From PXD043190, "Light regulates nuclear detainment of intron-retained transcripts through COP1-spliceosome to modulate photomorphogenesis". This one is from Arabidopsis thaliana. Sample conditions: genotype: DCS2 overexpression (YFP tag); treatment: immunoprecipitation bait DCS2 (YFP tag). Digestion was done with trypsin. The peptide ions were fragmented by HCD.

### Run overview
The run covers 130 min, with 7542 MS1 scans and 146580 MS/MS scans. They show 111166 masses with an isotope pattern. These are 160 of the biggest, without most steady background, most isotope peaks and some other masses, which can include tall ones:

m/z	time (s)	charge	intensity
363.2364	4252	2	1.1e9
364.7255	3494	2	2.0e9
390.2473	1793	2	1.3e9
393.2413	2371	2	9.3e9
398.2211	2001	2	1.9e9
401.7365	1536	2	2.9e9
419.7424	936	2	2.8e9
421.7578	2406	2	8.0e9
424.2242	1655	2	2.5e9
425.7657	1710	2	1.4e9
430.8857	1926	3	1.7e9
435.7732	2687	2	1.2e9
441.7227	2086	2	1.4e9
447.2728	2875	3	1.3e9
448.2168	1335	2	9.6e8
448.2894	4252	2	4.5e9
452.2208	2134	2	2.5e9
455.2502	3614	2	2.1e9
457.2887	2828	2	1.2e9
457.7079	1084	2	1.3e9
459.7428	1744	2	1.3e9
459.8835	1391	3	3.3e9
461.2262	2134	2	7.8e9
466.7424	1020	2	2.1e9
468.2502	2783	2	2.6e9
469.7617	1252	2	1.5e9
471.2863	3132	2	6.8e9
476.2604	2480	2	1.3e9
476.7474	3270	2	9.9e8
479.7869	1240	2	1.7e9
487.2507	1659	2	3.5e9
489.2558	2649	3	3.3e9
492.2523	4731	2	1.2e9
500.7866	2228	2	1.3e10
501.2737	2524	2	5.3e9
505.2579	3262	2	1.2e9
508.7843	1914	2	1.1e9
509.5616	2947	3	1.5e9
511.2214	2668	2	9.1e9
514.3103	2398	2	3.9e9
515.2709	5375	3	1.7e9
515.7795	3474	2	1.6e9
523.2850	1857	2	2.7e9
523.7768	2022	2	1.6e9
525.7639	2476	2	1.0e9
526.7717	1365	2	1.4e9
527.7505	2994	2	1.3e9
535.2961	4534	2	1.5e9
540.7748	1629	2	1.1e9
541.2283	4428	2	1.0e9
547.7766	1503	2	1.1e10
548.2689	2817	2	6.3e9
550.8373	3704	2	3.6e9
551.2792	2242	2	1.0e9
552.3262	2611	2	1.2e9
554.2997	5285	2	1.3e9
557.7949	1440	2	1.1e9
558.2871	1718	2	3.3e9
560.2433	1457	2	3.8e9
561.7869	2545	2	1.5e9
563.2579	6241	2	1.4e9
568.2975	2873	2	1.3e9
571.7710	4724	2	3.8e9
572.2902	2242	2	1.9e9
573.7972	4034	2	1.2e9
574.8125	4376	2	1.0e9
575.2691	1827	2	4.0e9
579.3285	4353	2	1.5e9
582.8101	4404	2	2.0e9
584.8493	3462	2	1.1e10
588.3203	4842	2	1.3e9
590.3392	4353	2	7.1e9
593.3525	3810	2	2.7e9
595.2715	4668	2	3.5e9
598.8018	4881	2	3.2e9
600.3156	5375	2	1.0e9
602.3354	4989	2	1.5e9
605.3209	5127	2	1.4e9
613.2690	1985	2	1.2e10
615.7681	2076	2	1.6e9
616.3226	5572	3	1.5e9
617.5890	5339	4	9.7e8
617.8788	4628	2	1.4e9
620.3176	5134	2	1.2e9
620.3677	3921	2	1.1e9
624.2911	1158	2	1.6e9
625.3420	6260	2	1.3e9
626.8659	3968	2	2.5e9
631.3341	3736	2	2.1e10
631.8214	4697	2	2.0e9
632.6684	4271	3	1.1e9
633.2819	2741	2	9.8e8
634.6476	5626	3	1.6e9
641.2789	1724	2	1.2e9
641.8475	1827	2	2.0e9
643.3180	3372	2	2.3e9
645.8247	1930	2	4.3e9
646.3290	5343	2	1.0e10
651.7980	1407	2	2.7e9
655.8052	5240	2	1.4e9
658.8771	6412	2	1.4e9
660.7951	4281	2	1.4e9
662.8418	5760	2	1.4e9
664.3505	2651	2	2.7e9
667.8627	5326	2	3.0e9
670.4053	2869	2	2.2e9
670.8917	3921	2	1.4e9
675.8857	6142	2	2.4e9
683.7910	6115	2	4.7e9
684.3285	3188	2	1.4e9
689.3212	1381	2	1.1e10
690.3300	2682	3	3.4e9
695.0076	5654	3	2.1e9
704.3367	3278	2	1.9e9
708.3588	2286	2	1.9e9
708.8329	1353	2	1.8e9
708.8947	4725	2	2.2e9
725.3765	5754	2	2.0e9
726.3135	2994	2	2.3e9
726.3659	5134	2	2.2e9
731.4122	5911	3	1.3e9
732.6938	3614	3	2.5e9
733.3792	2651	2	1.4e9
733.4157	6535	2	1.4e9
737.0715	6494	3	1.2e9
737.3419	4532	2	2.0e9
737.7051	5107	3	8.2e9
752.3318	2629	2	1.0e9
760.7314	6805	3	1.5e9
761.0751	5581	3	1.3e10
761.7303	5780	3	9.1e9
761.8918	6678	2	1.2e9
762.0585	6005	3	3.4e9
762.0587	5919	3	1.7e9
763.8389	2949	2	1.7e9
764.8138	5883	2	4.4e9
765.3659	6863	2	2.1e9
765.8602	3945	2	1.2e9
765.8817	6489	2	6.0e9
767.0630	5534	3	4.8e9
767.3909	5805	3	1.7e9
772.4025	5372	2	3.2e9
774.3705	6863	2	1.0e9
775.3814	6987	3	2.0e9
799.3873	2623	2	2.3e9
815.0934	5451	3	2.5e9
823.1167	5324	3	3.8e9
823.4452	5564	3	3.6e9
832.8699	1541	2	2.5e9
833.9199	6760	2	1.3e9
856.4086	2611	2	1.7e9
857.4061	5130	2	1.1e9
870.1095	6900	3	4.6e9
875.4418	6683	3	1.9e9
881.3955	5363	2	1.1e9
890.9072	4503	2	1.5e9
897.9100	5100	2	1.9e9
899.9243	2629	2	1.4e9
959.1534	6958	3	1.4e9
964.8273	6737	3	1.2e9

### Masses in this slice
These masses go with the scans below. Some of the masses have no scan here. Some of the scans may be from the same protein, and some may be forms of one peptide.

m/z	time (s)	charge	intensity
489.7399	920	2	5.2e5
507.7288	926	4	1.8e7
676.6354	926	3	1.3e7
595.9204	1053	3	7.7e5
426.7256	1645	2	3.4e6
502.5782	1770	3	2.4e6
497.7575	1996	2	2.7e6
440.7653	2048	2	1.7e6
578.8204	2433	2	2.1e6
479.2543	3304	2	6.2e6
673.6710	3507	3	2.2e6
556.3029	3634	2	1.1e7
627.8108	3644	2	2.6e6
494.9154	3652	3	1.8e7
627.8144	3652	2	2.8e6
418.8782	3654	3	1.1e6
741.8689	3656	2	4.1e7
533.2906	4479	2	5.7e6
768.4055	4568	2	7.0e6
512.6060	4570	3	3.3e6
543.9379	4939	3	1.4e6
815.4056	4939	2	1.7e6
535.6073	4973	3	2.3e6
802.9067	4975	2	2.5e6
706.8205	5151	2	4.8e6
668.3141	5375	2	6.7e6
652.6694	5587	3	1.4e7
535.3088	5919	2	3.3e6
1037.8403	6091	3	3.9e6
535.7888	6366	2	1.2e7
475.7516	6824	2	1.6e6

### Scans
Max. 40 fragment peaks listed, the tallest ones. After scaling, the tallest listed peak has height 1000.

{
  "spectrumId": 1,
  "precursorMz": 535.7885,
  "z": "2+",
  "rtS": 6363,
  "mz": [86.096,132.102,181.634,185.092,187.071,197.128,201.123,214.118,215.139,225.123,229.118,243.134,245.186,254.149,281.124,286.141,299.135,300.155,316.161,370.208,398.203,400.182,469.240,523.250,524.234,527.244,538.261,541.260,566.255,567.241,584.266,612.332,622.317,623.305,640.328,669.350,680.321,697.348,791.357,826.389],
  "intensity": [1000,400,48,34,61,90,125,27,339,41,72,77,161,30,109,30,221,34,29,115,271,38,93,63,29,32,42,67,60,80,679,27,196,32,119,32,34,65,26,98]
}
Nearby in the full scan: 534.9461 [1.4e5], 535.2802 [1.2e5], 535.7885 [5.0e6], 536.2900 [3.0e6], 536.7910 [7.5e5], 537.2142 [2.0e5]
Peak labels: 132.102 is y1 | 245.186 is y2 | 243.134 is b2 | 541.260 is b5 | 640.328 is b6 | 826.389 is b8 | 225.123 is b2-H2O | 523.250 is b5-H2O | 524.234 is b5-NH3 | 622.317 is b6-H2O | 623.305 is b6-NH3 | 215.139 is a2 | 612.332 is a6 | 185.092 is internal PS | 187.071 is internal AD | 201.123 is internal DL-CO | 214.118 is internal NV | 229.118 is internal DL | 281.124 is internal PSN-H2O | 286.141 is internal VAD | 299.135 is internal PSN | 300.155 is internal ADL | 398.203 is internal PSNV | 400.182 is internal NVAD | 469.240 is internal PSNVA | 584.266 is internal PSNVAD | 86.096 is immonium L/I
Best hit: ELPSNVADLL
Probability correct: 99%

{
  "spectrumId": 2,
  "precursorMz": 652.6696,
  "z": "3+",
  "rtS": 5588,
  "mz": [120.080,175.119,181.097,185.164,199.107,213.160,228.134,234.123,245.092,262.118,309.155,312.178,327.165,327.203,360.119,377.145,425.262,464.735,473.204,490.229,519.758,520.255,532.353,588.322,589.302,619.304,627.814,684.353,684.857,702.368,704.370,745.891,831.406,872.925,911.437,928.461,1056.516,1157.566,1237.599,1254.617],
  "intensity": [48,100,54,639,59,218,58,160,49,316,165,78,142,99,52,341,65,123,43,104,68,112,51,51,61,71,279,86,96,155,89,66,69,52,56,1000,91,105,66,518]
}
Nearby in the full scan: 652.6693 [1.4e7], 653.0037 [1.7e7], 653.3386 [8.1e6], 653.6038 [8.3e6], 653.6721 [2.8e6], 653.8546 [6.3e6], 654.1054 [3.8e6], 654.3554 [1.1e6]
Peak labels: 175.119 is y1 | 312.178 is y2 | 425.262 is y3 | 588.322 is y4 | 702.368 is y5 | 831.406 is y6 | 928.461 is y7 | 464.735 is y7^2 | 1056.516 is y8 | 1157.566 is y9 | 627.814 is y10^2 | 684.353 is y11^2 | 213.160 is b2 | 327.203 is b3 | 589.302 is b5 | 1254.617 is b11 | 911.437 is y7-NH3 | 519.758 is y8-H2O^2 | 520.255 is y8-NH3^2 | 619.304 is y10-NH3^2 | 1237.599 is b11-NH3 | 185.164 is a2 | 181.097 is internal PT-H2O | 199.107 is internal PT | 228.134 is internal IN | 234.123 is internal NF-CO | 262.118 is internal NF | 309.155 is internal PTQ-H2O | 327.165 is internal PTQ | 377.145 is internal NFD | 490.229 is internal INFD | 120.080 is immonium F | 684.857 is y11^2+i
Best hit: VINFDLPTQPENYLHR
Probability correct: 99%

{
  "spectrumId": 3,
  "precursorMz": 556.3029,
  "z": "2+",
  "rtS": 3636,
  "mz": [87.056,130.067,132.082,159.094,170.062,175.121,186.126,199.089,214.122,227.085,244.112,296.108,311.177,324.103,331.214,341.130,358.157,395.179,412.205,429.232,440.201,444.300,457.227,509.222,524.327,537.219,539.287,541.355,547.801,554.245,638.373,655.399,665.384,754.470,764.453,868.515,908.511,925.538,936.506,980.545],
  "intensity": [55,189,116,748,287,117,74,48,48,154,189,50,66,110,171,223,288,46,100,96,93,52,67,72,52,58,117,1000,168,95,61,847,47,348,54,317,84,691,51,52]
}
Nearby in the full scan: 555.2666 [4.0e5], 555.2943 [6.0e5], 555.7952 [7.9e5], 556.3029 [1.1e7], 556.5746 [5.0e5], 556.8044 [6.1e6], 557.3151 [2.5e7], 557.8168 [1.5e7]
Peak labels: 175.121 is y1 | 331.214 is y3 | 444.300 is y4 | 541.355 is y5 | 655.399 is y6 | 754.470 is y7 | 868.515 is y8 | 925.538 is y9 | 244.112 is b2 | 358.157 is b3 | 457.227 is b4 | 524.327 is y5-NH3 | 638.373 is y6-NH3 | 908.511 is y9-NH3 | 341.130 is b3-NH3 | 440.201 is b4-NH3 | 554.245 is b5-NH3 | 429.232 is a4 | 547.801 is precursor-NH3^2 | 186.126 is internal NV-CO | 214.122 is internal NV | 311.177 is internal VNP | 87.056 is immonium N | 159.094 is immonium W
Best hit: WGNVNPIGVR
Probability correct: 99%

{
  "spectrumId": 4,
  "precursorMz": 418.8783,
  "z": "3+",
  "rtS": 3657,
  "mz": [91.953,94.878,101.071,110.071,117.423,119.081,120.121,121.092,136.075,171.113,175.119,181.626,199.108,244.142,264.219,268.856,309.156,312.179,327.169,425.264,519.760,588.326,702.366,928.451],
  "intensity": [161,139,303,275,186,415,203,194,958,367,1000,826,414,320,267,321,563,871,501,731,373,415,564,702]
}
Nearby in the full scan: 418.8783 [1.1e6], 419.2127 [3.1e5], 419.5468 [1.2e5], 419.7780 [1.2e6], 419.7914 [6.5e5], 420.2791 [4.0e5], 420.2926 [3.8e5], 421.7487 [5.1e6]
Compared with scan 2, this peptide measures about 701.37 Da lighter. The peaks in common include that scan's y1, y2, y3, y4 and y5.
Peak labels: 175.119 is y1 | 312.179 is y2 | 425.264 is y3 | 588.326 is y4 | 702.366 is y5 | 199.108 is b2 | 327.169 is b3 | 519.760 is y8-H2O^2 | 309.156 is b3-H2O | 171.113 is a2 | 101.071 is immonium Q | 110.071 is immonium H | 136.075 is immonium Y
Best hit: PTQPENYLHR
Probability correct: 99%

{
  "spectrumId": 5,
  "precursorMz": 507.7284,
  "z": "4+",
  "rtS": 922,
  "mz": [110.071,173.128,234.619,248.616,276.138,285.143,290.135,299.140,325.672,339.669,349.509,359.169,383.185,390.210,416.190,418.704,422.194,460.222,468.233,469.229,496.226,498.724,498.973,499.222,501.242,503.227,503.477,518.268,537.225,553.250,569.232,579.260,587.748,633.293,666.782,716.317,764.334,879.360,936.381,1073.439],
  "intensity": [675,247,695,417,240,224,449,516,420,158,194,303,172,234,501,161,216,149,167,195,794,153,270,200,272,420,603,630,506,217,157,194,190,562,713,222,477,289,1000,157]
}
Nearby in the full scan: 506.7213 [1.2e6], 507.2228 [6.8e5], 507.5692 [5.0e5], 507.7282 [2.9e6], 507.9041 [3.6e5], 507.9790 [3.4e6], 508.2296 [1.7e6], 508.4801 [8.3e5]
Peak labels: 390.210 is y3 | 518.268 is y4 | 633.293 is y5 | 764.334 is y6 | 879.360 is y7 | 936.381 is y8 | 1073.439 is y9 | 537.225 is y9^2 | 587.748 is y10^2 | 666.782 is y12^2 | 716.317 is y13^2 | 359.169 is b3 | 496.226 is b4 | 248.616 is b4^2 | 299.140 is b5^2 | 422.194 is b12^3 | 501.242 is y4-NH3 | 579.260 is b5-H2O | 290.135 is b5-H2O^2 | 339.669 is b6-H2O^2 | 383.185 is b7-H2O^2 | 418.704 is b8-H2O^2 | 469.229 is b9-H2O^2 | 468.233 is a4 | 503.227 is precursor-H2O^4 | 503.477 is precursor-NH3^4 | 110.071 is immonium H
Best hit: SRDHTVSATHGDMDQNTR
Probability correct: 99%

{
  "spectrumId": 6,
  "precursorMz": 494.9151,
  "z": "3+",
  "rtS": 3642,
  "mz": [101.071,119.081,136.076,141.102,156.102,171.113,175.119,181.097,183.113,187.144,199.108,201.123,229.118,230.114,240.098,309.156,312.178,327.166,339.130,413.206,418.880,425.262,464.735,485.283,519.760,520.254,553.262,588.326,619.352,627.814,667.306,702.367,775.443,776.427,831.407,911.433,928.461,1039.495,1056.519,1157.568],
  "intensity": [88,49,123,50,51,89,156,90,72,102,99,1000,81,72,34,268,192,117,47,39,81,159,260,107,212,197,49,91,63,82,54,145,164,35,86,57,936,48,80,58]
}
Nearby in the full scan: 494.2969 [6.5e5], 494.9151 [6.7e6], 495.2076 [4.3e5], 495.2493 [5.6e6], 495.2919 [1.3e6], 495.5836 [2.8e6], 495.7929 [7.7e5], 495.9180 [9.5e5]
Against scan 4, this peptide measures about 228.11 Da heavier. The two peak together, so the shorter may have broken off the longer in the ion source. The peaks in common include that scan's y1, y2, y3, y4 and y5.
Peak labels: 175.119 is y1 | 312.178 is y2 | 425.262 is y3 | 588.326 is y4 | 702.367 is y5 | 831.407 is y6 | 928.461 is y7 | 464.735 is y7^2 | 1056.519 is y8 | 1157.568 is y9 | 627.814 is y10^2 | 418.880 is y10^3 | 229.118 is b2 | 911.433 is y7-NH3 | 1039.495 is y8-NH3 | 519.760 is y8-H2O^2 | 520.254 is y8-NH3^2 | 201.123 is a2 | 171.113 is internal PT-CO | 181.097 is internal PT-H2O | 199.108 is internal PT | 230.114 is internal TQ | 309.156 is internal PTQ-H2O | 327.166 is internal PTQ | 553.262 is internal PTQPE | 667.306 is internal PTQPEN | 101.071 is immonium Q | 136.076 is immonium Y
Best hit: DLPTQPENYLHR
Probability correct: 99%

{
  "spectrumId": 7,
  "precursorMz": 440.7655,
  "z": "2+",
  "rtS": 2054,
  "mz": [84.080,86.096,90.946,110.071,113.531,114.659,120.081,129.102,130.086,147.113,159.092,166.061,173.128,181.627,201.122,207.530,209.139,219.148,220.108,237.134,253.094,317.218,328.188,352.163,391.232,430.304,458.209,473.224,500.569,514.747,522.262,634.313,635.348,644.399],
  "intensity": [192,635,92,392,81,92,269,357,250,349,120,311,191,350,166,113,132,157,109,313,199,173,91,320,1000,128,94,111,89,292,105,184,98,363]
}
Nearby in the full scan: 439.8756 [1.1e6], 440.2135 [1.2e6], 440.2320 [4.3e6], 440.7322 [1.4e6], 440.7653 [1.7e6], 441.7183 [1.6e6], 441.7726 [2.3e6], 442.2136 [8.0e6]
Peak labels: 147.113 is y1 | 317.218 is y3 | 430.304 is y4 | 644.399 is y6 | 391.232 is y7^2 | 237.134 is b2 | 352.163 is b3 | 129.102 is y1-H2O | 130.086 is y1-NH3 | 209.139 is a2 | 253.094 is internal HD | 328.188 is internal DVL | 84.080 is immonium K-NH3 | 86.096 is immonium L/I | 110.071 is immonium H
Best hit: VHDVLGLK
Probability correct: 99%

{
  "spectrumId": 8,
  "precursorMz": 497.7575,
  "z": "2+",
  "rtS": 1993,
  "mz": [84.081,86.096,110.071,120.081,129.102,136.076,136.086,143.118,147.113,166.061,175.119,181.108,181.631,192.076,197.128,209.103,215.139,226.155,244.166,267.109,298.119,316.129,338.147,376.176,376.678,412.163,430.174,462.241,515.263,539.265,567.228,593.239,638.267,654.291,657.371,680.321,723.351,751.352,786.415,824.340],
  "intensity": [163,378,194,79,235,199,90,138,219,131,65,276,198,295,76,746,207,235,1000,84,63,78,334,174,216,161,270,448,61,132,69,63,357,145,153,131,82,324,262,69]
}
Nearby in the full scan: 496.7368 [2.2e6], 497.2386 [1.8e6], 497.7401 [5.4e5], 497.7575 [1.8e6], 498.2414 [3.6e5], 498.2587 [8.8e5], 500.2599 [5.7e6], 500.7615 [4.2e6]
Peak labels: 147.113 is y1 | 244.166 is y2 | 657.371 is y5 | 786.415 is y6 | 462.241 is y7^2 | 209.103 is b2 | 338.147 is b3 | 638.267 is b5 | 751.352 is b6 | 376.176 is b6^2 | 129.102 is y1-H2O | 226.155 is y2-H2O | 181.108 is a2 | 267.109 is internal HE | 298.119 is internal EW-H2O | 316.129 is internal EW | 412.163 is internal EWN-H2O | 430.174 is internal EWN | 567.228 is internal HEWN | 84.081 is immonium K-NH3 | 86.096 is immonium L/I | 110.071 is immonium H
Best hit: AHEWNIPK
Probability correct: 99%

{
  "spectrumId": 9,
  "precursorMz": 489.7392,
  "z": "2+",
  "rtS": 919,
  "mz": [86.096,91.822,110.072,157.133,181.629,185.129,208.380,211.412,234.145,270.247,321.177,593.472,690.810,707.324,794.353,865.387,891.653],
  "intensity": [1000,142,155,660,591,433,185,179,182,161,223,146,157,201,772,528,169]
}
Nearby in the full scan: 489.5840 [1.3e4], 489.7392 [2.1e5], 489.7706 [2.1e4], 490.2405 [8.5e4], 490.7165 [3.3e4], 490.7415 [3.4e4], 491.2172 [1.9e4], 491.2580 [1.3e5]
Peak labels: 234.145 is y2 | 321.177 is y3 | 707.324 is y7 | 794.353 is y8 | 865.387 is y9 | 185.129 is b2 | 157.133 is a2 | 86.096 is immonium L/I
Best hit: LASGDDVSSK
Probability correct: 99%

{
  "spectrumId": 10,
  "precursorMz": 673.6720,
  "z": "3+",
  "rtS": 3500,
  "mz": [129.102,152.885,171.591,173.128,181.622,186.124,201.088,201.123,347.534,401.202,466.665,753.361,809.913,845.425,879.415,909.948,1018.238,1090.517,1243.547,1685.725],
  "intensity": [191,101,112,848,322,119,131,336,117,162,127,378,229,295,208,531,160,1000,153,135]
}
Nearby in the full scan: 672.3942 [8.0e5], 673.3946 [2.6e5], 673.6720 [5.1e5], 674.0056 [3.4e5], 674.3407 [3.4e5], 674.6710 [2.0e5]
Peak labels: 879.415 is y7 | 1090.517 is y9 | 753.361 is y13^2 | 809.913 is y14^2 | 845.425 is y15^2 | 909.948 is y16^2 | 201.123 is b2 | 401.202 is b4 | 173.128 is a2 | 186.124 is internal GK | 201.088 is internal EA
Best hit: TVEALTEGKPNPEIDSYR
Probability correct: 90%

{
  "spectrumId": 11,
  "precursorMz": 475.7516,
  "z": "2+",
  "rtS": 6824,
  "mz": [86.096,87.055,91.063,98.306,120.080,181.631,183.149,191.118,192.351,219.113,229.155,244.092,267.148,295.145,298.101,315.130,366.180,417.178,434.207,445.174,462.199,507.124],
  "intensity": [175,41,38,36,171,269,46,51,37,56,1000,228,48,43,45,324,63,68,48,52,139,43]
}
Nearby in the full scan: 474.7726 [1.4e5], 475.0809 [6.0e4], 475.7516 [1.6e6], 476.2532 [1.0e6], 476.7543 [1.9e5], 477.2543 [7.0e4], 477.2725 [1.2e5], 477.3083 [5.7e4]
Peak labels: 229.155 is y2 | 244.092 is b2 | 315.130 is b3 | 462.199 is b4 | 298.101 is b3-NH3 | 445.174 is b4-NH3 | 87.055 is a1 | 434.207 is a4 | 191.118 is internal AF-CO | 219.113 is internal AF | 267.148 is internal FF-CO | 295.145 is internal FF | 366.180 is internal AFF | 86.096 is immonium L/I | 120.080 is immonium F
Best hit: NEAFFIPL
Probability correct: 95%

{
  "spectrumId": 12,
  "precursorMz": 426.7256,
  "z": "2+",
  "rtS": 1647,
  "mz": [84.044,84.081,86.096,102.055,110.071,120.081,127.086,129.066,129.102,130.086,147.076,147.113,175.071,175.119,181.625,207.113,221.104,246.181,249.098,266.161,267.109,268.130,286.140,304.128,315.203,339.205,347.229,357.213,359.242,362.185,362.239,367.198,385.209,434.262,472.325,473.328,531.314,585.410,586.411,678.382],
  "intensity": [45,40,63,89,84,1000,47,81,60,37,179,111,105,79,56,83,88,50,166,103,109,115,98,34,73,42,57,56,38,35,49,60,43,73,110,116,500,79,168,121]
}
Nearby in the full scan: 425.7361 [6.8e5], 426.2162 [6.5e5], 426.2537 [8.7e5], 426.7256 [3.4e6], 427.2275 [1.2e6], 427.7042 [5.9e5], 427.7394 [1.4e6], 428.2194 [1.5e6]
Peak labels: 147.113 is y1 | 246.181 is y2 | 347.229 is y3 | 434.262 is y4 | 531.314 is y5 | 266.161 is y5^2 | 678.382 is y6 | 175.071 is b2 | 129.102 is y1-H2O | 130.086 is y1-NH3 | 304.128 is b3-H2O | 147.076 is a2 | 268.130 is internal PST-H2O | 286.140 is internal PST | 385.209 is internal PSTV | 84.081 is immonium K-NH3 | 120.081 is immonium F
Best hit: SSFPSTVK
Probability correct: 99%

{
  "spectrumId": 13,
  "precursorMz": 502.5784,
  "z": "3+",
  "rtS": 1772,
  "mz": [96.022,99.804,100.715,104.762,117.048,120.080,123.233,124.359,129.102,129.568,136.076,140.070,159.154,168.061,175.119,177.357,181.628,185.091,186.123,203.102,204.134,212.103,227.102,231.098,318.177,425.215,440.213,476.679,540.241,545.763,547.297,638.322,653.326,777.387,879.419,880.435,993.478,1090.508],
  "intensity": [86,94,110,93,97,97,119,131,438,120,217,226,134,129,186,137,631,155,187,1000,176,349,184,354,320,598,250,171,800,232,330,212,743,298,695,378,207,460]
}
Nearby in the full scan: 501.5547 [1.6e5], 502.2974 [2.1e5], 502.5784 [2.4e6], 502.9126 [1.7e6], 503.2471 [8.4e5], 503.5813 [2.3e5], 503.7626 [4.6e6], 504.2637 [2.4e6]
Peak labels: 175.119 is y1 | 425.215 is y3 | 540.241 is y4 | 653.326 is y5 | 879.419 is y7 | 440.213 is y7^2 | 993.478 is y8 | 1090.508 is y9 | 545.763 is y9^2 | 638.322 is y11^2 | 231.098 is b2 | 203.102 is a2 | 186.123 is internal GK | 212.103 is internal PN | 227.102 is internal PE | 136.076 is immonium Y
Best hit: TEGKPNPEIDSYR
Probability correct: 99%

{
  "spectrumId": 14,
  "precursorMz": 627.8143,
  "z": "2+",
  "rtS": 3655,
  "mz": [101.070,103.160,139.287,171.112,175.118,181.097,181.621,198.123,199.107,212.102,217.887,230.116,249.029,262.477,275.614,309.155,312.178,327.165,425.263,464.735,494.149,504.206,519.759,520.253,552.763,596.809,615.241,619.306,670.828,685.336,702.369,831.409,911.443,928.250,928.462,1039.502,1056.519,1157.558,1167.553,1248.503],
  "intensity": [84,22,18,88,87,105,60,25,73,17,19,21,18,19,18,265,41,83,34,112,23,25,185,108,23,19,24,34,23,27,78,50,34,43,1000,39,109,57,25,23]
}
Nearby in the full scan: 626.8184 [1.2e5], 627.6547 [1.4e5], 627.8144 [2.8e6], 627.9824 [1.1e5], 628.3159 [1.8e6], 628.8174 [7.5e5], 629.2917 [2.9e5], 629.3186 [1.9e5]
The same neutral mass as scan 4, at another charge and at about the same time. The peaks in common include that scan's b2, b3, y1, y2, y3 and y5.
Peak labels: 175.118 is y1 | 312.178 is y2 | 425.263 is y3 | 702.369 is y5 | 831.409 is y6 | 928.462 is y7 | 464.735 is y7^2 | 1056.519 is y8 | 1157.558 is y9 | 199.107 is b2 | 327.165 is b3 | 685.336 is y5-NH3 | 911.443 is y7-NH3 | 1039.502 is y8-NH3 | 519.759 is y8-H2O^2 | 520.253 is y8-NH3^2 | 181.097 is b2-H2O | 309.155 is b3-H2O | 171.112 is a2 | 619.306 is precursor-NH3^2 | 504.206 is internal PENY | 101.070 is immonium Q
Best hit: PTQPENYLHR
Probability correct: 99%

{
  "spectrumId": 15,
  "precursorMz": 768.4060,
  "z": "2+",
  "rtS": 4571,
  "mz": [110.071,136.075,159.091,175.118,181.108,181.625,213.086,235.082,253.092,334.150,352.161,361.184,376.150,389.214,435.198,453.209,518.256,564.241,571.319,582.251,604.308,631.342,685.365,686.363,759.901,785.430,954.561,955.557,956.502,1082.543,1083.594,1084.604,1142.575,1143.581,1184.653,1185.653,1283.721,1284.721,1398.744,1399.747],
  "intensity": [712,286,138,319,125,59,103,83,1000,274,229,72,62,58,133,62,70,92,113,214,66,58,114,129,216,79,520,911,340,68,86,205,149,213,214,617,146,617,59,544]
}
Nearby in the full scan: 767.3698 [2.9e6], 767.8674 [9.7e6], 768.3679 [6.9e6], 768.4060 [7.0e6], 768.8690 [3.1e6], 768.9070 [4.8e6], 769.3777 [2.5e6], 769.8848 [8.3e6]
Peak labels: 175.118 is y1 | 389.214 is y3 | 518.256 is y4 | 631.342 is y5 | 954.561 is y8 | 1083.594 is y9 | 1184.653 is y10 | 1283.721 is y11 | 1398.744 is y12 | 253.092 is b2 | 352.161 is b3 | 453.209 is b4 | 582.251 is b5 | 235.082 is b2-H2O | 334.150 is b3-H2O | 435.198 is b4-H2O | 564.241 is b5-H2O | 110.071 is immonium H
Best hit: HDVTEPLLIEVDR
Probability correct: 99%

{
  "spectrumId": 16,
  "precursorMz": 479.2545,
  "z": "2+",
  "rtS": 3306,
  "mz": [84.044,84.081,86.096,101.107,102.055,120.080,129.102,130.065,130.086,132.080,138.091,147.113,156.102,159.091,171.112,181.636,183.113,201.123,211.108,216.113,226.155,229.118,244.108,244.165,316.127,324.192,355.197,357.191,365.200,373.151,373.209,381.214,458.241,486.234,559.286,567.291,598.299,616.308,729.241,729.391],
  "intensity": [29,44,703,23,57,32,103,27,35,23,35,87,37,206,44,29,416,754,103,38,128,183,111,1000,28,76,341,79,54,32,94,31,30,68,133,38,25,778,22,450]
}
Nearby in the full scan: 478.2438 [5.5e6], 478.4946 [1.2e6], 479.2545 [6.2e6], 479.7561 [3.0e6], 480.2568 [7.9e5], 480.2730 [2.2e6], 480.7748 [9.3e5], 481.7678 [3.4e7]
Peak labels: 147.113 is y1 | 244.165 is y2 | 373.209 is y3 | 559.286 is y4 | 616.308 is y5 | 729.391 is y6 | 365.200 is y6^2 | 229.118 is b2 | 129.102 is y1-H2O | 130.086 is y1-NH3 | 226.155 is y2-H2O | 355.197 is y3-H2O | 598.299 is y5-H2O | 211.108 is b2-H2O | 324.192 is b3-H2O | 381.214 is b4-H2O | 567.291 is b5-H2O | 102.055 is a1 | 201.123 is a2 | 171.112 is internal LG | 216.113 is internal GW-CO | 244.108 is internal GW | 316.127 is internal WE | 357.191 is internal LGW | 373.151 is internal GWE | 486.234 is internal LGWE | 84.044 is immonium E-H2O | 84.081 is immonium K-NH3 | 86.096 is immonium L/I | 101.107 is immonium K | 159.091 is immonium W
Best hit: EVLGWEPK
Probability correct: 99%

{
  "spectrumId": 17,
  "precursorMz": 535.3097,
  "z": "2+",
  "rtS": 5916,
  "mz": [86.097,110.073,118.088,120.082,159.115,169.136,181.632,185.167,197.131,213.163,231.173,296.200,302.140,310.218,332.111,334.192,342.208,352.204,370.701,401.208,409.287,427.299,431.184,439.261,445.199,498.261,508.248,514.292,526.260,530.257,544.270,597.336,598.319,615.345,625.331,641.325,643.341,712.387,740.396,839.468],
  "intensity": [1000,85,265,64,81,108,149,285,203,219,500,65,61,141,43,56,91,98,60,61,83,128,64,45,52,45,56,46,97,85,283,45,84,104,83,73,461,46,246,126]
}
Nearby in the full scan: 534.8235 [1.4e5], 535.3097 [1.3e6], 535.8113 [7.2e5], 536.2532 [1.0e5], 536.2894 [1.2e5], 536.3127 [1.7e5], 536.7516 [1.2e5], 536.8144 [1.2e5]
Peak labels: 118.088 is y1 | 231.173 is y2 | 427.299 is y4 | 213.163 is b2 | 342.208 is b3 | 544.270 is b5 | 643.341 is b6 | 740.396 is b7 | 839.468 is b8 | 409.287 is y4-H2O | 526.260 is b5-H2O | 625.331 is b6-H2O | 185.167 is a2 | 615.345 is a6 | 169.136 is internal VP-CO | 197.131 is internal VP | 296.200 is internal VPV | 302.140 is internal SDV | 310.218 is internal PVL | 431.184 is internal ESDV | 445.199 is internal LESD | 86.097 is immonium L/I
Best hit: VLESDVPVLV
Probability correct: 99%

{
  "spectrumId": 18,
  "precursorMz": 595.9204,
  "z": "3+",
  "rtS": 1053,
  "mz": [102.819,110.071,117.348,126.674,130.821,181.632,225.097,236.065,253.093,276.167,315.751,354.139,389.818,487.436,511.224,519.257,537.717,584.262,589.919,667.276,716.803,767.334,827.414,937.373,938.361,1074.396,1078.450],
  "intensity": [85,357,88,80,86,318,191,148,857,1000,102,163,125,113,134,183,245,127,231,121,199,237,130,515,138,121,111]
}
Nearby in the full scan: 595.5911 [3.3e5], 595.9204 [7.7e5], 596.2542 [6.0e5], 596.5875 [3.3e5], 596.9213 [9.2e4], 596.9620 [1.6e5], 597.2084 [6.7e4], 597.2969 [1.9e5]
Peak labels: 276.167 is y2 | 519.257 is y4 | 937.373 is y8 | 537.717 is y9^2 | 667.276 is y12^2 | 716.803 is y13^2 | 767.334 is y14^2 | 253.093 is b2 | 354.139 is b3 | 511.224 is b10^2 | 225.097 is a2 | 589.919 is precursor-H2O^3 | 110.071 is immonium H
Best hit: DHTVSATHGDMDQN[Deamidated]TR
Probability correct: 98%

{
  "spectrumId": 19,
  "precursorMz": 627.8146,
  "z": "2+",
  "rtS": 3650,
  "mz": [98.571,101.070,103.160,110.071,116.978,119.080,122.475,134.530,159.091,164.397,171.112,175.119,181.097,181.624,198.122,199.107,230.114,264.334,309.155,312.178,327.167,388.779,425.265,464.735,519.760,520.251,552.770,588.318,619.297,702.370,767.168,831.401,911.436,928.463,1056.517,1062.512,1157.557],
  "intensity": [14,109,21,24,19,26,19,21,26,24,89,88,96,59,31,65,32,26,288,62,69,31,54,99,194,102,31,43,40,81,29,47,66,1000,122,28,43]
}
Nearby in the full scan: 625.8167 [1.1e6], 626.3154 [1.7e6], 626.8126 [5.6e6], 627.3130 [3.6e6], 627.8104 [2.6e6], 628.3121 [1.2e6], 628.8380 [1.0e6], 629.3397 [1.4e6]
The same precursor as scan 14 and at about the same time. Shared peaks include that scan's y2, y3, y5, y6, y7, y7^2, y8 and y9.
Peak labels: 175.119 is y1 | 312.178 is y2 | 425.265 is y3 | 588.318 is y4 | 702.370 is y5 | 831.401 is y6 | 928.463 is y7 | 464.735 is y7^2 | 1056.517 is y8 | 1157.557 is y9 | 199.107 is b2 | 327.167 is b3 | 911.436 is y7-NH3 | 519.760 is y8-H2O^2 | 520.251 is y8-NH3^2 | 181.097 is b2-H2O | 309.155 is b3-H2O | 1062.512 is b9-H2O | 171.112 is a2 | 619.297 is precursor-NH3^2 | 230.114 is internal TQ | 101.070 is immonium Q | 110.071 is immonium H
Best hit: PTQPENYLHR
Probability correct: 99%

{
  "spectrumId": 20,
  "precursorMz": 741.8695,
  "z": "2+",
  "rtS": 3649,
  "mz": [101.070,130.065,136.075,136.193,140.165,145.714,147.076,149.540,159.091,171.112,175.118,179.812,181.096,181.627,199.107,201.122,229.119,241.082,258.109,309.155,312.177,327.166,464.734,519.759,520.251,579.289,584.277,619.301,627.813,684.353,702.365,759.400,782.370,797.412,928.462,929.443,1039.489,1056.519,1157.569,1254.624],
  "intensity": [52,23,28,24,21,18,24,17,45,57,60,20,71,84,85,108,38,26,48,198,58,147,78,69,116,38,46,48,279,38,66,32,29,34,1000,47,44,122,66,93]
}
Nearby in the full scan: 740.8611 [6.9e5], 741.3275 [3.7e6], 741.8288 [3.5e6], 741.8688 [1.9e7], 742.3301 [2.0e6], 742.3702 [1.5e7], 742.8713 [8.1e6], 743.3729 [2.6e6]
The same neutral mass as scan 6, in a different charge state and at about the same time. Recurring here: that scan's y1, y2, y5, y7, y7^2, y8, y9 and y10^2.
Peak labels: 175.118 is y1 | 312.177 is y2 | 702.365 is y5 | 928.462 is y7 | 464.734 is y7^2 | 1056.519 is y8 | 1157.569 is y9 | 579.289 is y9^2 | 1254.624 is y10 | 627.813 is y10^2 | 684.353 is y11^2 | 229.119 is b2 | 1039.489 is y8-NH3 | 519.759 is y8-H2O^2 | 520.251 is y8-NH3^2 | 619.301 is y10-NH3^2 | 201.122 is a2 | 171.112 is internal PT-CO | 181.096 is internal PT-H2O | 199.107 is internal PT | 309.155 is internal PTQ-H2O | 327.166 is internal PTQ | 101.070 is immonium Q | 136.075 is immonium Y
Best hit: DLPTQPENYLHR
Probability correct: 99%

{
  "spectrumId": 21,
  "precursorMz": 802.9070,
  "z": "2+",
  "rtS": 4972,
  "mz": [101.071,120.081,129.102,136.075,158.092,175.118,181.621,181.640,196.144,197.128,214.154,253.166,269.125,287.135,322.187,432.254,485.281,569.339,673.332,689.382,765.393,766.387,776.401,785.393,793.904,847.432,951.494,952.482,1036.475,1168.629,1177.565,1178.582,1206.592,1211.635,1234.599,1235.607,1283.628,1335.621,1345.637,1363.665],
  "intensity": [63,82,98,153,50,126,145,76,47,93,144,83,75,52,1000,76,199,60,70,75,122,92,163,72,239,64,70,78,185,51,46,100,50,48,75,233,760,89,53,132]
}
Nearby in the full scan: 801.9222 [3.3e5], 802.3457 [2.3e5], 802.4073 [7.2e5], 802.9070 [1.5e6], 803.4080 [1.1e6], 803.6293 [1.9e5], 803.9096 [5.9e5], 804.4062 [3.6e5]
Peak labels: 175.118 is y1 | 322.187 is y2 | 1036.475 is y8 | 1335.621 is y11 | 569.339 is b5 | 1283.628 is b11 | 158.092 is y1-NH3 | 253.166 is b2-NH3 | 793.904 is precursor-H2O^2 | 120.081 is immonium F
Best hit: LREGLPLMEEDFR
Probability correct: 90%

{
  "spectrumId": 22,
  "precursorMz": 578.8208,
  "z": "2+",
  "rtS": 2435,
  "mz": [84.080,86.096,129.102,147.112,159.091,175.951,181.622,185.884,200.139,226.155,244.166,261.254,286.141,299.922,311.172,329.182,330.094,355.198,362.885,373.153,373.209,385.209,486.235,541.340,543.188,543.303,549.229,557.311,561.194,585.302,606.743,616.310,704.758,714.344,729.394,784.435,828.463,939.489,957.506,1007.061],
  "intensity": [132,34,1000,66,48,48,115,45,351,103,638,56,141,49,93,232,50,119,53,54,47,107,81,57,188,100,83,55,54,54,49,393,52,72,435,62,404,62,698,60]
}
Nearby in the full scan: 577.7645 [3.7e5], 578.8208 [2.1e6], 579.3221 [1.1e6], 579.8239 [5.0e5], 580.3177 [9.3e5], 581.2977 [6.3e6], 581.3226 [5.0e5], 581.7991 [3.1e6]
Relative to scan 16, the neutral mass is about 199.13 Da heavier. Recurring here: that scan's y1, y2, y3, y5 and y6.
Peak labels: 147.112 is y1 | 244.166 is y2 | 373.209 is y3 | 616.310 is y5 | 729.394 is y6 | 828.463 is y7 | 957.506 is y8 | 543.303 is y9^2 | 200.139 is b2 | 329.182 is b3 | 541.340 is b5 | 784.435 is b7 | 129.102 is y1-H2O | 226.155 is y2-H2O | 355.198 is y3-H2O | 939.489 is y8-H2O | 311.172 is b3-H2O | 373.153 is internal GWE | 486.235 is internal LGWE | 84.080 is immonium K-NH3 | 86.096 is immonium L/I | 159.091 is immonium W
Best hit: AKEVLGWEPK
Probability correct: 99%

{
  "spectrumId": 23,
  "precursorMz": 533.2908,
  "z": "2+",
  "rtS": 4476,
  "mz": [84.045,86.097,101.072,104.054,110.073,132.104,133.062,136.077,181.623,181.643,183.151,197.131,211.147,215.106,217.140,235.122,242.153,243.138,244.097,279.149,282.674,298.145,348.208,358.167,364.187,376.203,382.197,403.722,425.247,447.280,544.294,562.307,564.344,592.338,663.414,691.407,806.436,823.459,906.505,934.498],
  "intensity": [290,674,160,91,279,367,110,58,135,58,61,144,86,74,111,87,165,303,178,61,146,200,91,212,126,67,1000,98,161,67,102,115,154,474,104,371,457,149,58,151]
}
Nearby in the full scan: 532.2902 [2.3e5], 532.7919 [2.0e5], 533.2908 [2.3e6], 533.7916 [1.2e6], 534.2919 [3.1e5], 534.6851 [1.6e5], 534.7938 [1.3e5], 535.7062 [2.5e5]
Peak labels: 132.104 is y1 | 382.197 is b3 | 592.338 is b5 | 691.407 is b6 | 806.436 is b7 | 403.722 is b7^2 | 934.498 is b8 | 242.153 is y2-H2O | 243.138 is y2-NH3 | 358.167 is y3-NH3 | 364.187 is b3-H2O | 217.140 is a2 | 564.344 is a5 | 663.414 is a6 | 906.505 is a8 | 183.151 is internal PI-CO | 211.147 is internal PI | 215.106 is internal VD | 235.122 is internal HP | 244.097 is internal DQ | 348.208 is internal IHP | 425.247 is internal PIVD | 447.280 is internal HPIV | 84.045 is immonium Q-NH3 | 86.097 is immonium L/I | 101.072 is immonium Q | 104.054 is immonium M | 110.073 is immonium H
Best hit: MIHPIVDQL
Probability correct: 99%

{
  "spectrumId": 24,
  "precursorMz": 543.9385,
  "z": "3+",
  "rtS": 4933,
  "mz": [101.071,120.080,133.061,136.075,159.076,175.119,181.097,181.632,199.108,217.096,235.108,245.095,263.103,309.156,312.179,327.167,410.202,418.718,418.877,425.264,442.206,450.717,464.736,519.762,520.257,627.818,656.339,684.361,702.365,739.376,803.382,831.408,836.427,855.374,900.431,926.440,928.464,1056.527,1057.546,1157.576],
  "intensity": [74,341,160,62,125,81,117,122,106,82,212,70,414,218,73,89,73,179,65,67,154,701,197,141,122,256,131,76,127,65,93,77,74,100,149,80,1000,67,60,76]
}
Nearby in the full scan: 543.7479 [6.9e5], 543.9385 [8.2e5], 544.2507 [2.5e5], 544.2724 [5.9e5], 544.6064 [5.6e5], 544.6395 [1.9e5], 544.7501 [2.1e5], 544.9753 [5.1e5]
Compared with scan 20, this peptide measures about 147.07 Da heavier. Shared peaks include scan 20's y2, y5, y7, y7^2, y8, y9, y10^2 and y11^2.
Peak labels: 175.119 is y1 | 312.179 is y2 | 425.264 is y3 | 702.365 is y5 | 831.408 is y6 | 928.464 is y7 | 464.736 is y7^2 | 1056.527 is y8 | 1157.576 is y9 | 627.818 is y10^2 | 418.877 is y10^3 | 684.361 is y11^2 | 263.103 is b2 | 519.762 is y8-H2O^2 | 520.257 is y8-NH3^2 | 245.095 is b2-H2O | 235.108 is a2 | 181.097 is internal PT-H2O | 199.108 is internal PT | 309.156 is internal PTQ-H2O | 327.167 is internal PTQ | 101.071 is immonium Q | 120.080 is immonium F | 136.075 is immonium Y
Best hit: FDLPTQPENYLHR
Probability correct: 99%

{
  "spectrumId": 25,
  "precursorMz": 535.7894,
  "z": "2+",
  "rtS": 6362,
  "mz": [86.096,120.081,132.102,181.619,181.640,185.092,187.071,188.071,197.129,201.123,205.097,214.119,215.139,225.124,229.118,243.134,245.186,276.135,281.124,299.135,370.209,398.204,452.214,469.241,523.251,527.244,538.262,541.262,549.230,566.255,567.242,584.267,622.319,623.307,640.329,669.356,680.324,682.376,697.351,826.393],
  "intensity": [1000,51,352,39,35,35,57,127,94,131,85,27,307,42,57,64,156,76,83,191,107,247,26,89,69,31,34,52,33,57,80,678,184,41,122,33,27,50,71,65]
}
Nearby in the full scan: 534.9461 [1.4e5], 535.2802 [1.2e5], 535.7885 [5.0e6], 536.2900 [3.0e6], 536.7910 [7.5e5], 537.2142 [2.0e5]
Same precursor as scan 1 and at about the same time. The peaks in common include scan 1's b2, b5, b6, b8, y1 and y2.
Peak labels: 132.102 is y1 | 245.186 is y2 | 243.134 is b2 | 541.262 is b5 | 640.329 is b6 | 826.393 is b8 | 225.124 is b2-H2O | 523.251 is b5-H2O | 622.319 is b6-H2O | 623.307 is b6-NH3 | 215.139 is a2 | 185.092 is internal PS | 187.071 is internal AD | 201.123 is internal DL-CO | 214.119 is internal NV | 229.118 is internal DL | 281.124 is internal PSN-H2O | 299.135 is internal PSN | 398.204 is internal PSNV | 469.241 is internal PSNVA | 584.267 is internal PSNVAD | 86.096 is immonium L/I
Best hit: ELPSNVADLL
Probability correct: 99%

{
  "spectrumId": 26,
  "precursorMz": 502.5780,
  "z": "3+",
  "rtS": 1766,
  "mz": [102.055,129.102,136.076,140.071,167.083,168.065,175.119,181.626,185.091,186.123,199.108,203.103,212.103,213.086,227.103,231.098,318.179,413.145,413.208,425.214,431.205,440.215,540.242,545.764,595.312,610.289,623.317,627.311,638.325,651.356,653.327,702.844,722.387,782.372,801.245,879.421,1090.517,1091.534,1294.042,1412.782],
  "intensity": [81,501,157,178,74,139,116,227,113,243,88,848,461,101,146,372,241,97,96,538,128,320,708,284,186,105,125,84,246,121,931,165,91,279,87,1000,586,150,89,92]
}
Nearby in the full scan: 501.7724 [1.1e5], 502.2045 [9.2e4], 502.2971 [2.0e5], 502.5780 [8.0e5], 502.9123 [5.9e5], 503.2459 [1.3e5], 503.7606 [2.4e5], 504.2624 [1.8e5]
Same precursor as scan 13 and at about the same time. Shared peaks include that scan's y3, y4, y5, y7, y7^2, y9, y9^2 and y11^2.
Peak labels: 175.119 is y1 | 425.214 is y3 | 540.242 is y4 | 653.327 is y5 | 782.372 is y6 | 879.421 is y7 | 440.215 is y7^2 | 1090.517 is y9 | 545.764 is y9^2 | 638.325 is y11^2 | 702.844 is y12^2 | 231.098 is b2 | 627.311 is b6 | 431.205 is y7-H2O^2 | 213.086 is b2-H2O | 610.289 is b6-NH3 | 203.103 is a2 | 186.123 is internal GK | 199.108 is internal PE-CO | 212.103 is internal PN | 227.103 is internal PE | 102.055 is immonium E | 136.076 is immonium Y
Best hit: TEGKPNPEIDSYR
Probability correct: 99%

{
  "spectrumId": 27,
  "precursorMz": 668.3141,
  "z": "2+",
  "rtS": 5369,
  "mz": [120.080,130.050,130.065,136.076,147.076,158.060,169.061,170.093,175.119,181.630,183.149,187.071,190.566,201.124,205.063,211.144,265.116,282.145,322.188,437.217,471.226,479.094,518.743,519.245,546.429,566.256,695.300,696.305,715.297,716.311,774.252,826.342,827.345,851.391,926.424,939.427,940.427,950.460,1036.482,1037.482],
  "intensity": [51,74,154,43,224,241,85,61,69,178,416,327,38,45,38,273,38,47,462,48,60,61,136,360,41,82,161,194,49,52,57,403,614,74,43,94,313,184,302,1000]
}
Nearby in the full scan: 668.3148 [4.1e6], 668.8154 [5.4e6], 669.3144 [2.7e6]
Compared with scan 21, this peptide measures about 269.19 Da lighter. The peaks in common include scan 21's y1, y2 and y8.
Peak labels: 175.119 is y1 | 322.188 is y2 | 437.217 is y3 | 566.256 is y4 | 695.300 is y5 | 826.342 is y6 | 939.427 is y7 | 1036.482 is y8 | 518.743 is y8^2 | 187.071 is b2 | 169.061 is b2-H2O | 282.145 is b3-H2O | 471.226 is internal PLME | 715.297 is internal PLMEED | 120.080 is immonium F
Best hit: EGLPLMEEDFR
Probability correct: 99%

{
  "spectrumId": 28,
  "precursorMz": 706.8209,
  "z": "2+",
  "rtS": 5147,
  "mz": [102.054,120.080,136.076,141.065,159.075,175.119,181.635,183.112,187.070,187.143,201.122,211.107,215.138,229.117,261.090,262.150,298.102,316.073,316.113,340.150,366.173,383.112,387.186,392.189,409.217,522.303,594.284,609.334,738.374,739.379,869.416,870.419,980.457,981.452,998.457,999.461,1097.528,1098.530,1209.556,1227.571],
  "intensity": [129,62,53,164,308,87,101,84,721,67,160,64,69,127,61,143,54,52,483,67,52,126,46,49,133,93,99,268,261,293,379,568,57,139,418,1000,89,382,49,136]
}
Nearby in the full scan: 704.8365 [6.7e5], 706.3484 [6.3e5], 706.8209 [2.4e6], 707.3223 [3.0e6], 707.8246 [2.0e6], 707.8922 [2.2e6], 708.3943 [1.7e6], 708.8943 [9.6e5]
Peak labels: 175.119 is y1 | 262.150 is y2 | 409.217 is y3 | 522.303 is y4 | 609.334 is y5 | 738.374 is y6 | 869.416 is y7 | 998.457 is y8 | 1097.528 is y9 | 187.070 is b2 | 316.113 is b3 | 392.189 is y3-NH3 | 980.457 is y8-H2O | 298.102 is b3-H2O | 159.075 is a2 | 183.112 is internal SL-H2O | 201.122 is internal SL | 211.107 is internal EV-H2O | 229.117 is internal EV | 261.090 is internal EM | 102.054 is immonium E | 120.080 is immonium F
Best hit: GEEVEMESLFSR
Probability correct: 99%

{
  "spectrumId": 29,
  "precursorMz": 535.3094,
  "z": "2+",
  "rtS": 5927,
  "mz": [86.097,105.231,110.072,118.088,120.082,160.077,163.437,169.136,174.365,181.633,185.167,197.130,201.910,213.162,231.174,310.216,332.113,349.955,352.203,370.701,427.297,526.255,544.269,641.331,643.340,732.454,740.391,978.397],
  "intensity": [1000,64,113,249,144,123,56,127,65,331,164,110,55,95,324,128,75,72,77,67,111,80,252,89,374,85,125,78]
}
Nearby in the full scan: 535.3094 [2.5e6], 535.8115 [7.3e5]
Same precursor as scan 17 and at about the same time. Shared peaks include that scan's b2, b5, b6, b7, y1, y2 and y4.
Peak labels: 118.088 is y1 | 231.174 is y2 | 427.297 is y4 | 213.162 is b2 | 544.269 is b5 | 643.340 is b6 | 740.391 is b7 | 526.255 is b5-H2O | 185.167 is a2 | 169.136 is internal VP-CO | 197.130 is internal VP | 310.216 is internal PVL | 332.113 is internal ESD | 86.097 is immonium L/I
Best hit: VLESDVPVLV
Probability correct: 99%

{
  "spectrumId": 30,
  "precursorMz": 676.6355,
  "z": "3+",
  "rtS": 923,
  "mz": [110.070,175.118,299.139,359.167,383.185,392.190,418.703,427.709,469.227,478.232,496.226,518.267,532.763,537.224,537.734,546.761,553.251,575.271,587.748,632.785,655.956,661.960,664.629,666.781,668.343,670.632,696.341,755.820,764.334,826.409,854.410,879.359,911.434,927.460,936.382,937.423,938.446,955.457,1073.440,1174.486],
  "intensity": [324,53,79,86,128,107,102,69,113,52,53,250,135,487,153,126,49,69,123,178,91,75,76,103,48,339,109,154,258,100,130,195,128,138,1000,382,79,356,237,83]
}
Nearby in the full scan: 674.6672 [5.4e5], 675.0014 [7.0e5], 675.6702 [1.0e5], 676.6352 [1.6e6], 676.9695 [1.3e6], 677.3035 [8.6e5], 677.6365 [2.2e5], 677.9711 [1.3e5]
Same neutral mass as scan 5, in a different charge state and at about the same time. Recurring here: that scan's y4, y6, y7, y8, y9, y9^2, y10^2 and y12^2.
Peak labels: 175.118 is y1 | 518.267 is y4 | 764.334 is y6 | 879.359 is y7 | 936.382 is y8 | 1073.440 is y9 | 537.224 is y9^2 | 1174.486 is y10 | 587.748 is y10^2 | 666.781 is y12^2 | 359.167 is b3 | 496.226 is b4 | 299.139 is b5^2 | 696.341 is b6 | 392.190 is b7^2 | 854.410 is b8 | 427.709 is b8^2 | 955.457 is b9 | 478.232 is b9^2 | 546.761 is b10^2 | 575.271 is b11^2 | 632.785 is b12^2 | 755.820 is b14^2 | 383.185 is b7-H2O^2 | 418.703 is b8-H2O^2 | 469.227 is b9-H2O^2 | 668.343 is a6 | 826.409 is a8 | 927.460 is a9 | 670.632 is precursor-H2O^3 | 110.070 is immonium H
Best hit: SRDHTVSATHGDMDQNTR
Probability correct: 99%

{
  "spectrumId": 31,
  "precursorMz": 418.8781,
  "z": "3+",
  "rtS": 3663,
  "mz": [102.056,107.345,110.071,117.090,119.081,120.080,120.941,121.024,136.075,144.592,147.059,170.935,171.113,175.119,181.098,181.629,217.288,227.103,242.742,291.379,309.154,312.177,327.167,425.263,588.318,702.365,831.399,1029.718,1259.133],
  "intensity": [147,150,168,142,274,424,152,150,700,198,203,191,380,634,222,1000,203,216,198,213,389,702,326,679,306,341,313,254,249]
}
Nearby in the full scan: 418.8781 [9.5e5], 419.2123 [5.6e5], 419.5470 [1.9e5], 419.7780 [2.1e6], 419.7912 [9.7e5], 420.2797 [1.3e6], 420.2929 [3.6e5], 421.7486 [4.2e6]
The same precursor as scan 4 and at about the same time. Recurring here: scan 4's b3, y1, y2, y3, y4 and y5.
Peak labels: 175.119 is y1 | 312.177 is y2 | 425.263 is y3 | 588.318 is y4 | 702.365 is y5 | 831.399 is y6 | 327.167 is b3 | 181.098 is b2-H2O | 309.154 is b3-H2O | 171.113 is a2 | 227.103 is internal PE | 102.056 is immonium E | 110.071 is immonium H | 136.075 is immonium Y
Best hit: PTQPENYLHR
Probability correct: 99%

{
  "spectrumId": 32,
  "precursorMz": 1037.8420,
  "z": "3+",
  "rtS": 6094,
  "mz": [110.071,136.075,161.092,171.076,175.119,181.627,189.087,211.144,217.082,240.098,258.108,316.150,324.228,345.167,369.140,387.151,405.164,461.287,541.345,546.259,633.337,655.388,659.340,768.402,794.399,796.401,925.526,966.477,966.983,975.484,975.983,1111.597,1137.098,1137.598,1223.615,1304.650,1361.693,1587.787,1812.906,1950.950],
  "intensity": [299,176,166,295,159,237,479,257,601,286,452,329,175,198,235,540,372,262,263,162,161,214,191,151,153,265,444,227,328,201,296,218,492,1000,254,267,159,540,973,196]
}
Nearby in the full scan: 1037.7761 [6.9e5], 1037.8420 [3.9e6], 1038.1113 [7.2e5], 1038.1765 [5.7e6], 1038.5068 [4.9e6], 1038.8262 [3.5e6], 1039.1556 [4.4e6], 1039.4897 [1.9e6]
Against scan 3, this peptide measures about 1999.91 Da heavier. Recurring here: scan 3's y1, y5, y6 and y9.
Peak labels: 175.119 is y1 | 541.345 is y5 | 655.388 is y6 | 925.526 is y9 | 1111.597 is y10 | 1361.693 is y12 | 1587.787 is y14 | 794.399 is y14^2 | 1812.906 is y16 | 975.484 is y17^2 | 1137.098 is y20^2 | 1304.650 is y23^2 | 189.087 is b2 | 405.164 is b4 | 966.477 is y17-H2O^2 | 966.983 is y17-NH3^2 | 171.076 is b2-H2O | 258.108 is b3-H2O | 387.151 is b4-H2O | 161.092 is a2 | 211.144 is internal PL | 217.082 is internal SE | 316.150 is internal SEV | 324.228 is internal PLI | 461.287 is internal PLIH | 110.071 is immonium H | 136.075 is immonium Y | 975.983 is y17^2+i | 1137.598 is y20^2+i
Best hit: STSEVYGDPLIHPQPESYWGNVNPIGVR
Probability correct: 90%

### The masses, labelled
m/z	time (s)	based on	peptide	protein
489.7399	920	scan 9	LASGDDVSSK	CYP97A3
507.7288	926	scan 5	SRDHTVSATHGDMDQNTR	EIF4A1 (or a close relative)
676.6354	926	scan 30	SRDHTVSATHGDMDQNTR	EIF4A1 (or a close relative)
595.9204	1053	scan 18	DHTVSATHGDMDQN[Deamidated]TR	EIF4A1 (or a close relative)
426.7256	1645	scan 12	SSFPSTVK	CYP97A3
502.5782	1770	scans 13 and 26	TEGKPNPEIDSYR	SLY1
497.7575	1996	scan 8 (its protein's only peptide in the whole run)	AHEWNIPK	PNSB3 (rests on one peptide)
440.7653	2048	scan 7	VHDVLGLK	SLY1
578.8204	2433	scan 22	AKEVLGWEPK	UXS3 (or a close relative)
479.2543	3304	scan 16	EVLGWEPK	UXS3 (or a close relative)
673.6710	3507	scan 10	TVEALTEGKPNPEIDSYR	SLY1
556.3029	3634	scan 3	WGNVNPIGVR	UXS3 (or a close relative)
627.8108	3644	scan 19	PTQPENYLHR	EIF4A1 (or a close relative)
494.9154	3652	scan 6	DLPTQPENYLHR	EIF4A1 (or a close relative)
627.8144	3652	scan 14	PTQPENYLHR	EIF4A1 (or a close relative)
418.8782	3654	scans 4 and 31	PTQPENYLHR	EIF4A1 (or a close relative)
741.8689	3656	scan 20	DLPTQPENYLHR	EIF4A1 (or a close relative)
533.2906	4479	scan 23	MIHPIVDQL	At3g15360
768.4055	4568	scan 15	HDVTEPLLIEVDR	UXS3
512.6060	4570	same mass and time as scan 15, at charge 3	HDVTEPLLIEVDR	UXS3
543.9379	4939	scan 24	FDLPTQPENYLHR	EIF4A1 (or a close relative)
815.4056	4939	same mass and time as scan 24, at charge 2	FDLPTQPENYLHR	EIF4A1 (or a close relative)
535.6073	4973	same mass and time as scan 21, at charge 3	LREGLPLMEEDFR	UXS3 (or a close relative)
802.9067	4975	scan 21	LREGLPLMEEDFR	UXS3 (or a close relative)
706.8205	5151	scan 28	GEEVEMESLFSR	CYP97A3
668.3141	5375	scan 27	EGLPLMEEDFR	UXS3 (or a close relative)
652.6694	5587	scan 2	VINFDLPTQPENYLHR	EIF4A1 (or a close relative)
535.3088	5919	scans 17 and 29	VLESDVPVLV	At3g15360
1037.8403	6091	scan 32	STSEVYGDPLIHPQPESYWGNVNPIGVR	UXS3 (or a close relative)
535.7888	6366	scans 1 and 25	ELPSNVADLL	EIF4A1 (or a close relative)
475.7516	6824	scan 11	NEAFFIPL	CYP97A3

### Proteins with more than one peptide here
- Scans 1, 2, 4, 5, 6, 14, 18, 19, 20, 24, 25, 30 and 31: 7 peptides of Eukaryotic initiation factor 4A-1 (EIF4A1, P41376). These scans cover residues 300-317, 350-365 and 403-412 of its 412 residues. Each could also come from a close relative.
- Scans 3, 15, 16, 21, 22, 27 and 32: 7 peptides of UDP-glucuronic acid decarboxylase 3 (UXS3, Q9FIE8). These scans cover residues 85-97, 143-170, 310-319 and 322-334 of its 342 residues. 6 of the peptides could also come from a close relative.
- Scans 7, 10, 13 and 26: 3 peptides of SEC1 family transport protein SLY1 (SLY1, Q9SL48). These scans cover residues 265-272 and 518-535 of its 627 residues.
- Scans 9, 11, 12 and 28: 4 peptides of Protein LUTEIN DEFICIENT 5, chloroplastic (CYP97A3, Q93VK5). These scans cover residues 77-84, 125-132, 238-249 and 356-365 of its 595 residues.
- Scans 17, 23 and 29: 2 peptides of Thioredoxin M4, chloroplastic (At3g15360, Q9SEU6). These scans cover residues 100-109 and 121-129 of its 193 residues.